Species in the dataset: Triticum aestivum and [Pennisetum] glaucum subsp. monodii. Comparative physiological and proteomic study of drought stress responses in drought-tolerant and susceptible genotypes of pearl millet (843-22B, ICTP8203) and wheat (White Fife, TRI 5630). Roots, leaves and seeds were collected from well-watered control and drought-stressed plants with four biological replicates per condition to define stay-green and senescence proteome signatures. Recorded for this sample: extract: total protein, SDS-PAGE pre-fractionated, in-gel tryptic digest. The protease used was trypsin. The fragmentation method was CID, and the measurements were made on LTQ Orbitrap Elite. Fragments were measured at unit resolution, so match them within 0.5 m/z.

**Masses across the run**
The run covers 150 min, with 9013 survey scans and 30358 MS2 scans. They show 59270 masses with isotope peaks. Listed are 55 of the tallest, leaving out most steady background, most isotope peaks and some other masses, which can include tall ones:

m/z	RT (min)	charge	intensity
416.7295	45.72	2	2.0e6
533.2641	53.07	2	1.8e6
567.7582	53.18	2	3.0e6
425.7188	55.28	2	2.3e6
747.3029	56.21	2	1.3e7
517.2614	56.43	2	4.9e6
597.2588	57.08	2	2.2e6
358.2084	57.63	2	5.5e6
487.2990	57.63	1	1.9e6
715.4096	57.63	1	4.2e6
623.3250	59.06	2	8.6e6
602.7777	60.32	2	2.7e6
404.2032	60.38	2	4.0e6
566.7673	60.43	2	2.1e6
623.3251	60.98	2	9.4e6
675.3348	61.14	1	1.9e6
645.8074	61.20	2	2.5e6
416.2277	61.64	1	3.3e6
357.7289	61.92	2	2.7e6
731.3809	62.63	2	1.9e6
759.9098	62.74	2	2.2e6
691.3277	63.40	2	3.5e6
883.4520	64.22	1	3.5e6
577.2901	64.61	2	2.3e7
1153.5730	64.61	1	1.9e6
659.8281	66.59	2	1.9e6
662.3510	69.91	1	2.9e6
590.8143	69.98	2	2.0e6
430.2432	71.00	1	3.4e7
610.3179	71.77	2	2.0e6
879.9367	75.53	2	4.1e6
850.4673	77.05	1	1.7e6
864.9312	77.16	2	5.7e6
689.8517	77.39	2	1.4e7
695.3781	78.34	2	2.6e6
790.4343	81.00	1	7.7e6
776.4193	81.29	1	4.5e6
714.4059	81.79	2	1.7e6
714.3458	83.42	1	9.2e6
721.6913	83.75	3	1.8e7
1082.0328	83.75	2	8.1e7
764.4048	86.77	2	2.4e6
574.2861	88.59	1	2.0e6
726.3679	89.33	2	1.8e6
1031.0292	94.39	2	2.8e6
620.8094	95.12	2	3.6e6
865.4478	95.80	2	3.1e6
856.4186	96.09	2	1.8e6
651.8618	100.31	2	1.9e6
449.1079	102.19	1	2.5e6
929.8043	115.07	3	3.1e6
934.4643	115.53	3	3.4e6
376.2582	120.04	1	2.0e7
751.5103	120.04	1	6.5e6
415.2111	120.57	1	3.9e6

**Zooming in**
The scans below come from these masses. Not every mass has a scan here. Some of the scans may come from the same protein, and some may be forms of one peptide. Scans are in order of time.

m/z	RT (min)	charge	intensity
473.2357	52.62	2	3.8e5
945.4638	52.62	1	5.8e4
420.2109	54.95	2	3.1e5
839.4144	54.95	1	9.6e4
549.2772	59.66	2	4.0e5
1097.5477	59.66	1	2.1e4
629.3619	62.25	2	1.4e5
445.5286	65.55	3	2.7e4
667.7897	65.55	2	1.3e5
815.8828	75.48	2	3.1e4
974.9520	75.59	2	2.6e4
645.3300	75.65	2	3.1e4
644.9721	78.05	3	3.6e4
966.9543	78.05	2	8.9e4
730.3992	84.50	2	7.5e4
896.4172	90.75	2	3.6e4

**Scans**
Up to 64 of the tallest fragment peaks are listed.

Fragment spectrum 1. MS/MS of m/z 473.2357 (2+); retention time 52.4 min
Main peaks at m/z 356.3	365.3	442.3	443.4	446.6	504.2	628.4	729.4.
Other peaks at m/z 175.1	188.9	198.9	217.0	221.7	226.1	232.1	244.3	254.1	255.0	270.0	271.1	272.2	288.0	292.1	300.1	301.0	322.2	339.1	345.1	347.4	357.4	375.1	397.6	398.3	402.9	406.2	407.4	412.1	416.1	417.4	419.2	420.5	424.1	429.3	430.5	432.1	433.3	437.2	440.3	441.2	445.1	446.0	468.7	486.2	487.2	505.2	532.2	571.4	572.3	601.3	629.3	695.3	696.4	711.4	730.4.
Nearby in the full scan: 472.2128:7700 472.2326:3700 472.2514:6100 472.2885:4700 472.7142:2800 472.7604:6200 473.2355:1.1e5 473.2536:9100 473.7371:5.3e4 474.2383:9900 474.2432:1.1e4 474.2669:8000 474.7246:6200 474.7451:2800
Proposed peptides:
- DTTGEPLGR (0.99)
From: Heat shock protein 90 (LOC543244, F4Y593, Triticum aestivum)
What each peak is: 175.1 -> y1 | 232.1 -> y2 | 442.3 -> y4 | 571.4 -> y5 | 628.4 -> y6 | 729.4 -> y7 | 365.3 -> y7²⁺ | 375.1 -> b4 | 504.2 -> b5 | 601.3 -> b6 | 356.3 -> y7-H2O²⁺ | 300.1 -> b3-H2O | 486.2 -> b5-H2O | 443.4 -> y4+i | 487.2 -> b5-H2O+i | 505.2 -> b5+i | 572.3 -> y5+i | 629.3 -> y6+i | 730.4 -> y7+i

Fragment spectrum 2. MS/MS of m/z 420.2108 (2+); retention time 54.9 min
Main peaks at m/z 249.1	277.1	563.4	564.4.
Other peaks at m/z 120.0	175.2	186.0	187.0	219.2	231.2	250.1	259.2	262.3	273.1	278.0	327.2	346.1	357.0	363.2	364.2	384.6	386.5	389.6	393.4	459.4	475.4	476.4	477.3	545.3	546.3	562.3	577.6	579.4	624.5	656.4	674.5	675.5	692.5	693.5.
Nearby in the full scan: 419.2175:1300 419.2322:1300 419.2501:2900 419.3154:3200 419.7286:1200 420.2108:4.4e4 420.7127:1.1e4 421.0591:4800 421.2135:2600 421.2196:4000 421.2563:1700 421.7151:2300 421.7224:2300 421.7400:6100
Proposed peptides:
- FESLTDK (0.99)
From: Heat shock protein 90 (LOC543244, F4Y593, Triticum aestivum)
What each peak is: 363.2 -> y3 | 476.4 -> y4 | 563.4 -> y5 | 692.5 -> y6 | 277.1 -> b2 | 545.3 -> y5-H2O | 674.5 -> y6-H2O | 249.1 -> a2 | 564.4 -> y5+i

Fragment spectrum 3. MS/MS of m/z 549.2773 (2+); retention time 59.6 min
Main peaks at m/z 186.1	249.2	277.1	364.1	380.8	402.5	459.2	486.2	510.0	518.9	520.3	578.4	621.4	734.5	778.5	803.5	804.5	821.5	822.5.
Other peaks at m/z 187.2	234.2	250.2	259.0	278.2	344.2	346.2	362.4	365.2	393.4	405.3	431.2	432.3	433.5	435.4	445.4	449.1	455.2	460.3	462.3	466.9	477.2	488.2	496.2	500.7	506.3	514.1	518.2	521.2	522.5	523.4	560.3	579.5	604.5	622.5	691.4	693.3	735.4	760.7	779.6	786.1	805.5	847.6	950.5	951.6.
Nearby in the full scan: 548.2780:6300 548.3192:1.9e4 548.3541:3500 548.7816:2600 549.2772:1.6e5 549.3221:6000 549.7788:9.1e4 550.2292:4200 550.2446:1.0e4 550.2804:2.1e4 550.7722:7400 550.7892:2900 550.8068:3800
Against scan 2, the neutral mass is about 258.13 Da heavier. Shared peaks include that scan's b2. Shifted by that mass: scan 2's y3 to 621.4 (y5 here), y4 to 734.5 (y6 here), y5 to 821.5 (y7 here), y6 to 950.5 (y8 here).
Proposed peptides:
- FESLTDK[Carbamyl]SK (0.90)
From: Heat shock protein 90 (LOC543244, F4Y593, Triticum aestivum)
What each peak is: 234.2 -> y2 | 405.3 -> y3 | 520.3 -> y4 | 621.4 -> y5 | 734.5 -> y6 | 821.5 -> y7 | 950.5 -> y8 | 277.1 -> b2 | 364.1 -> b3 | 477.2 -> b4 | 578.4 -> b5 | 693.3 -> b6 | 803.5 -> y7-H2O | 804.5 -> y7-NH3 | 402.5 -> y7-H2O²⁺ | 346.2 -> b3-H2O | 459.2 -> b4-H2O | 560.3 -> b5-H2O | 249.2 -> a2 | 365.2 -> b3+i | 460.3 -> b4-H2O+i | 521.2 -> y4+i | 579.5 -> b5+i | 622.5 -> y5+i | 735.4 -> y6+i | 805.5 -> y7-NH3+i | 822.5 -> y7+i

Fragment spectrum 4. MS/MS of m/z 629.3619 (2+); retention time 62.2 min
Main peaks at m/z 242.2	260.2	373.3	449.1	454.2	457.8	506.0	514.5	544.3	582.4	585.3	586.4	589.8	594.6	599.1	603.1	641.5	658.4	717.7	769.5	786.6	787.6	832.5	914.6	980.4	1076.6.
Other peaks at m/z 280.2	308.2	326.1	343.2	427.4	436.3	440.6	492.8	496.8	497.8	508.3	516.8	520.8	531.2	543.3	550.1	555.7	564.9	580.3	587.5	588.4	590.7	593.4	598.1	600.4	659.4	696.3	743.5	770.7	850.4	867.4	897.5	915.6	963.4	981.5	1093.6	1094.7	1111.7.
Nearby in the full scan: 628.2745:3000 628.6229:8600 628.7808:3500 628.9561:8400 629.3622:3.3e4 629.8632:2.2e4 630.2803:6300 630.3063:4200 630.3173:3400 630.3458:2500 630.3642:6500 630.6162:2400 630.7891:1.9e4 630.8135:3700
Proposed peptides:
- ETLQQNK[Carbamyl]ILK (0.90)
From: Heat shock protein 90 (LOC543244, F4Y593, Triticum aestivum)
What each peak is: 260.2 -> y2 | 373.3 -> y3 | 544.3 -> y4 | 658.4 -> y5 | 786.6 -> y6 | 914.6 -> y7 | 457.8 -> y7²⁺ | 514.5 -> y8²⁺ | 564.9 -> y9²⁺ | 242.2 -> y2-H2O | 641.5 -> y5-NH3 | 769.5 -> y6-NH3 | 897.5 -> y7-NH3 | 326.1 -> b3-H2O | 454.2 -> b4-H2O | 582.4 -> b5-H2O | 696.3 -> b6-H2O | 867.4 -> b7-H2O | 980.4 -> b8-H2O | 1093.6 -> b9-H2O | 659.4 -> y5+i | 787.6 -> y6+i | 915.6 -> y7+i

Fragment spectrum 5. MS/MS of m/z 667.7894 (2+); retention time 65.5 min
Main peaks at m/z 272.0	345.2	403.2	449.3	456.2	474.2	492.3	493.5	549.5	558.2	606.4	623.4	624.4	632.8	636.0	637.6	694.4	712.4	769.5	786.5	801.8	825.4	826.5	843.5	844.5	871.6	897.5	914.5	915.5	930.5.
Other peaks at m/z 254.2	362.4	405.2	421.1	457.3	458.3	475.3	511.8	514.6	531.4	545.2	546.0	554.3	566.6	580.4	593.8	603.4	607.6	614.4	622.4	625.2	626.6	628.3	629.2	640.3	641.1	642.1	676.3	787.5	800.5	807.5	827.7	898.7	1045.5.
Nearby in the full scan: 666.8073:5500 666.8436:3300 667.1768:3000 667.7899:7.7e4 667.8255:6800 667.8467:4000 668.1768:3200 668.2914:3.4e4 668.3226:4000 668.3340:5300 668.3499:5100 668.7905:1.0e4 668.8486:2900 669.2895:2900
Proposed peptides:
- DSSMAGYMSSK[Carbamyl]K (0.85)
- DSSMAGYMSSKK[Carbamyl] (0.05)
From: a variant or close relative of Heat shock protein 90 (LOC543244, F4Y593, Triticum aestivum)
What each peak is, assuming the first: 405.2 -> y3 | 623.4 -> y5 | 786.5 -> y6 | 843.5 -> y7 | 914.5 -> y8 | 1045.5 -> y9 | 421.1 -> b4 | 712.4 -> b7 | 930.5 -> b9 | 606.4 -> y5-NH3 | 769.5 -> y6-NH3 | 897.5 -> y8-NH3 | 403.2 -> b4-H2O | 474.2 -> b5-H2O | 531.4 -> b6-H2O | 694.4 -> b7-H2O | 492.3 -> b5 or y4 | 825.4 -> b8-H2O or y7-H2O | 624.4 -> y5+i | 787.5 -> y6+i | 844.5 -> y7+i | 915.5 -> y8+i

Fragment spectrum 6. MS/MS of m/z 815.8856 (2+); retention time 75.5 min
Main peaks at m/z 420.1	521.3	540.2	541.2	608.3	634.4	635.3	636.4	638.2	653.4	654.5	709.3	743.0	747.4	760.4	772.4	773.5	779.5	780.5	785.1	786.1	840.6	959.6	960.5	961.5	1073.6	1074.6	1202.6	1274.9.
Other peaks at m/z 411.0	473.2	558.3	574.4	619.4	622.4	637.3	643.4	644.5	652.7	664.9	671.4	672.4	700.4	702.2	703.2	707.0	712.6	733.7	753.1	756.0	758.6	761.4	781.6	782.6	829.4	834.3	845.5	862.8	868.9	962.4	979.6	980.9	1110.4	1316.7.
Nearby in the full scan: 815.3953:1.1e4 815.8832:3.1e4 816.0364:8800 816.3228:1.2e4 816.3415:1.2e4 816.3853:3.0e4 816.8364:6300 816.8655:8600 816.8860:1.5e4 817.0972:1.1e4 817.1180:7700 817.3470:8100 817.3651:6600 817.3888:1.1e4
Proposed peptides:
- EGQNEIYYITGESK (0.99)
From: a variant or close relative of Heat shock protein 90 (LOC543244, F4Y593, Triticum aestivum)
What each peak is: 420.1 -> y4 | 521.3 -> y5 | 634.4 -> y6 | 960.5 -> y8 | 1073.6 -> y9 | 1202.6 -> y10 | 1316.7 -> y11 | 558.3 -> b5 | 671.4 -> b6 | 834.3 -> b7 | 1110.4 -> b9 | 540.2 -> b5-H2O | 653.4 -> b6-H2O | 643.4 -> a6 | 635.3 -> y6+i | 961.5 -> y8+i | 1074.6 -> y9+i

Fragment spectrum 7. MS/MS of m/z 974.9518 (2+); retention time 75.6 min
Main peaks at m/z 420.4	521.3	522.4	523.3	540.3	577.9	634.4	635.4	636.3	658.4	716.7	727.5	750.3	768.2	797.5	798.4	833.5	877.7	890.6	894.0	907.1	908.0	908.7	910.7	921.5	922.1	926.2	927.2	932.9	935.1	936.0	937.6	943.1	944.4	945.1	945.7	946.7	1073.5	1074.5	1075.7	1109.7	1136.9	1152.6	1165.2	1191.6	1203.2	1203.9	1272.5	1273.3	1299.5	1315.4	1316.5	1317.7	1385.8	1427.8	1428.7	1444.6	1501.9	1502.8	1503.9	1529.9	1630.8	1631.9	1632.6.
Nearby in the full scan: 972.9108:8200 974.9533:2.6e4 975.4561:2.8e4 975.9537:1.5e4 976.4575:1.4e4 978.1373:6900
Relative to scan 6, this peptide measures about 318.13 Da heavier. Recurring here: scan 6's y4, y5, y6, y9 and y11. Shifted by that mass: scan 6's b7 to 1152.6 (b9 here).
Proposed peptides:
- M[Oxidation]K[Carbamyl]EGQNEIYYITGESK (0.70)
- [Carbamyl]-M[Oxidation]KEGQNEIYYITGESK (0.20)
From: a variant or close relative of Heat shock protein 90 (LOC543244, F4Y593, Triticum aestivum)
What each peak is, assuming the first: 420.4 -> y4 | 521.3 -> y5 | 634.4 -> y6 | 797.5 -> y7 | 1073.5 -> y9 | 1316.5 -> y11 | 1501.9 -> y13 | 1630.8 -> y14 | 1152.6 -> b9 | 1529.9 -> b12 | 522.4 -> y5+i | 798.4 -> y7+i | 1631.9 -> y14+i

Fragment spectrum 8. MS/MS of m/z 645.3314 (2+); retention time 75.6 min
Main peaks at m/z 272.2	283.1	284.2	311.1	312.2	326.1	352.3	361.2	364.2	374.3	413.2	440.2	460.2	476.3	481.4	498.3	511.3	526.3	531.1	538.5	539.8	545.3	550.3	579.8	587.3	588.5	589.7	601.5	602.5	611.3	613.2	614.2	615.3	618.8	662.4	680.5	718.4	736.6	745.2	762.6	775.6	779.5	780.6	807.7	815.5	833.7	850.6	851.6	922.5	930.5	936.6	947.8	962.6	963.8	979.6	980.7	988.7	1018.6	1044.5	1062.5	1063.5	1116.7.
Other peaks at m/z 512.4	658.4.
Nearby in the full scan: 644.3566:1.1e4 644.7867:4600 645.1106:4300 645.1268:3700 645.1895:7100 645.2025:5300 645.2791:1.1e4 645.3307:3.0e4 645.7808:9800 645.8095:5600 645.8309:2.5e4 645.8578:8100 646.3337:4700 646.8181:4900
Proposed peptides:
- FYEAFSK[Carbamyl]NLK (0.80)
- FYEAFSKNLK[Carbamyl] (0.10)
From: Heat shock protein 90 (LOC543244, F4Y593, Triticum aestivum)
What each peak is, assuming the first: 374.3 -> y3 | 545.3 -> y4 | 779.5 -> y6 | 850.6 -> y7 | 979.6 -> y8 | 311.1 -> b2 | 440.2 -> b3 | 511.3 -> b4 | 658.4 -> b5 | 283.1 -> a2 | 512.4 -> b4+i | 780.6 -> y6+i | 851.6 -> y7+i | 980.7 -> y8+i

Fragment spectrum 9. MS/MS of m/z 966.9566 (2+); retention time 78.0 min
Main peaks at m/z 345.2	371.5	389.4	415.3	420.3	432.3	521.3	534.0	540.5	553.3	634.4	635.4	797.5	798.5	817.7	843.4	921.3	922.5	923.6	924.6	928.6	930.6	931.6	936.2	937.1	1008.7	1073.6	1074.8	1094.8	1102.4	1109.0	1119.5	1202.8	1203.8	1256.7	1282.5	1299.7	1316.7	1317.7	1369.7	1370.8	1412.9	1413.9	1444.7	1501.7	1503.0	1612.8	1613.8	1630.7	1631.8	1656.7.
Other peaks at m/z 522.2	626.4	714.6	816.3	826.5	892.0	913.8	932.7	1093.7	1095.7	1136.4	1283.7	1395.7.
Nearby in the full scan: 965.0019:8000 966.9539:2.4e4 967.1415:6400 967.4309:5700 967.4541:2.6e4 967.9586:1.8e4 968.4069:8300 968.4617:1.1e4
Relative to scan 6, this peptide measures about 302.14 Da heavier. The peaks in common include scan 6's y4, y5, y6, y9, y10 and y11. Shifted by that mass: scan 6's b7 to 1136.4 (b9 here).
Proposed peptides:
- MK[Carbamyl]EGQNEIYYITGESK (0.90)
From: a variant or close relative of Heat shock protein 90 (LOC543244, F4Y593, Triticum aestivum)
What each peak is: 420.3 -> y4 | 521.3 -> y5 | 634.4 -> y6 | 797.5 -> y7 | 1073.6 -> y9 | 1202.8 -> y10 | 1316.7 -> y11 | 1444.7 -> y12 | 1501.7 -> y13 | 1630.7 -> y14 | 432.3 -> b3 | 1136.4 -> b9 | 345.2 -> y3-H2O | 1612.8 -> y14-H2O | 415.3 -> b3-NH3 | 843.4 -> b7-NH3 | 1119.5 -> b9-NH3 | 1282.5 -> b10-NH3 | 1395.7 -> b11-NH3 | 1299.7 -> b10 or y11-NH3 | 522.2 -> y5+i | 635.4 -> y6+i | 798.5 -> y7+i | 1074.8 -> y9+i | 1203.8 -> y10+i | 1283.7 -> b10-NH3+i | 1317.7 -> y11+i | 1631.8 -> y14+i

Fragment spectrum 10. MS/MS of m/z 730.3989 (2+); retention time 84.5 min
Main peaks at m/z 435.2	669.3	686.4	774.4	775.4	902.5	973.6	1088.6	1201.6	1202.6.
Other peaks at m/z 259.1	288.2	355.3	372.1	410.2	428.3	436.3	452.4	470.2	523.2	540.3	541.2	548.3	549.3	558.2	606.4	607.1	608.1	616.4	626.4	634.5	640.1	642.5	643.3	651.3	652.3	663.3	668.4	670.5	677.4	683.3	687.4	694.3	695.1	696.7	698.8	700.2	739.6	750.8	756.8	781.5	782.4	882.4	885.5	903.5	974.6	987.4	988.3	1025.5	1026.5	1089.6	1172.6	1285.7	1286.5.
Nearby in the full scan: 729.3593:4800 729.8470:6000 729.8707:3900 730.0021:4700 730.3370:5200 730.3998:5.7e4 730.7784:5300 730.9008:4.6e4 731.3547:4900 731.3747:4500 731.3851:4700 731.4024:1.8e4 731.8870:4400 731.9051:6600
Proposed peptides:
- SK[Carbamyl]LDAQPELFIR (0.85)
From: Heat shock protein 90 (LOC543244, F4Y593, Triticum aestivum)
What each peak is: 288.2 -> y2 | 435.2 -> y3 | 548.3 -> y4 | 677.4 -> y5 | 774.4 -> y6 | 902.5 -> y7 | 973.6 -> y8 | 1088.6 -> y9 | 1201.6 -> y10 | 259.1 -> b2 | 558.2 -> b5 | 686.4 -> b6 | 1025.5 -> b9 | 1172.6 -> b10 | 1285.7 -> b11 | 885.5 -> y7-NH3 | 355.3 -> b3-NH3 | 470.2 -> b4-NH3 | 540.3 -> b5-H2O | 541.2 -> b5-NH3 | 668.4 -> b6-H2O | 669.3 -> b6-NH3 | 436.3 -> y3+i | 549.3 -> y4+i | 670.5 -> b6-NH3+i | 687.4 -> b6+i | 775.4 -> y6+i | 903.5 -> y7+i | 974.6 -> y8+i | 1026.5 -> b9+i | 1089.6 -> y9+i | 1202.6 -> y10+i

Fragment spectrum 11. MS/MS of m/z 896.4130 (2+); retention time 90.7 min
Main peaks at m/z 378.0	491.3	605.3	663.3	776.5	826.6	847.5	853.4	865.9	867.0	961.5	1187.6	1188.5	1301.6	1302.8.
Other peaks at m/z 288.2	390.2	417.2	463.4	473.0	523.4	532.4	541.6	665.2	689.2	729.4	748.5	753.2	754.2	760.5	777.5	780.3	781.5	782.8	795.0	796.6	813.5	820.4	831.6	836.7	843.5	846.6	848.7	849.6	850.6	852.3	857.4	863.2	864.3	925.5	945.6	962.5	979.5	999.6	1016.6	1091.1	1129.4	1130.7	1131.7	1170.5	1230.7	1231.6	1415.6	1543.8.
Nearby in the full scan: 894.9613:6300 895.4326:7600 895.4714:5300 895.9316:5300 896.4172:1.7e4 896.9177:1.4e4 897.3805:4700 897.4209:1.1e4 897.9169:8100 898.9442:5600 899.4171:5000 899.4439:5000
Proposed peptides:
- TM[Oxidation]EINPENAIMDELR (0.99)
From: a variant or close relative of Heat shock protein 90 (LOC543244, F4Y593, Triticum aestivum)
What each peak is: 288.2 -> y2 | 417.2 -> y3 | 532.4 -> y4 | 663.3 -> y5 | 776.5 -> y6 | 847.5 -> y7 | 961.5 -> y8 | 1187.6 -> y10 | 1301.6 -> y11 | 1543.8 -> y13 | 491.3 -> b4 | 605.3 -> b5 | 945.6 -> b8 | 1016.6 -> b9 | 1129.4 -> b10 | 999.6 -> b9-NH3 | 777.5 -> y6+i | 962.5 -> y8+i | 1188.5 -> y10+i | 1302.8 -> y11+i

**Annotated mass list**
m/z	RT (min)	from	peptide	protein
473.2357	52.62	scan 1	DTTGEPLGR	Heat shock protein 90 (F4Y593)
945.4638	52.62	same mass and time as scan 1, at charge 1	DTTGEPLGR	Heat shock protein 90 (F4Y593)
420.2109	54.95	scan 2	FESLTDK	Heat shock protein 90 (F4Y593)
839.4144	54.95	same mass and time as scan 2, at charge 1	FESLTDK	Heat shock protein 90 (F4Y593)
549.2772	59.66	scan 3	FESLTDK[Carbamyl]SK	Heat shock protein 90 (F4Y593)
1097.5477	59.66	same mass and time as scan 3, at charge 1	FESLTDK[Carbamyl]SK	Heat shock protein 90 (F4Y593)
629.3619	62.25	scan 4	ETLQQNK[Carbamyl]ILK	Heat shock protein 90 (F4Y593)
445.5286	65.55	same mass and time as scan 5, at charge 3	DSSMAGYMSSK[Carbamyl]K (site uncertain)	a variant or close relative of Heat shock protein 90 (F4Y593)
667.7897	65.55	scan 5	DSSMAGYMSSK[Carbamyl]K (site uncertain)	a variant or close relative of Heat shock protein 90 (F4Y593)
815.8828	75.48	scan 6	EGQNEIYYITGESK	a variant or close relative of Heat shock protein 90 (F4Y593)
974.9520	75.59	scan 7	M[Oxidation]K[Carbamyl]EGQNEIYYITGESK (site uncertain)	a variant or close relative of Heat shock protein 90 (F4Y593)
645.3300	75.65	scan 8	FYEAFSK[Carbamyl]NLK (site uncertain)	Heat shock protein 90 (F4Y593)
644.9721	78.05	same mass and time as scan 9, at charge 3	MK[Carbamyl]EGQNEIYYITGESK	a variant or close relative of Heat shock protein 90 (F4Y593)
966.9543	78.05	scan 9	MK[Carbamyl]EGQNEIYYITGESK	a variant or close relative of Heat shock protein 90 (F4Y593)
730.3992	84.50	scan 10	SK[Carbamyl]LDAQPELFIR	Heat shock protein 90 (F4Y593)
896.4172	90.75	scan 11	TM[Oxidation]EINPENAIMDELR	a variant or close relative of Heat shock protein 90 (F4Y593)

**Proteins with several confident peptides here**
- Scans 1, 2, 3, 4, 5, 6, 7, 8, 9, 10 and 11: 10 peptides of Heat shock protein 90 (LOC543244, F4Y593, Triticum aestivum) or of its close relatives.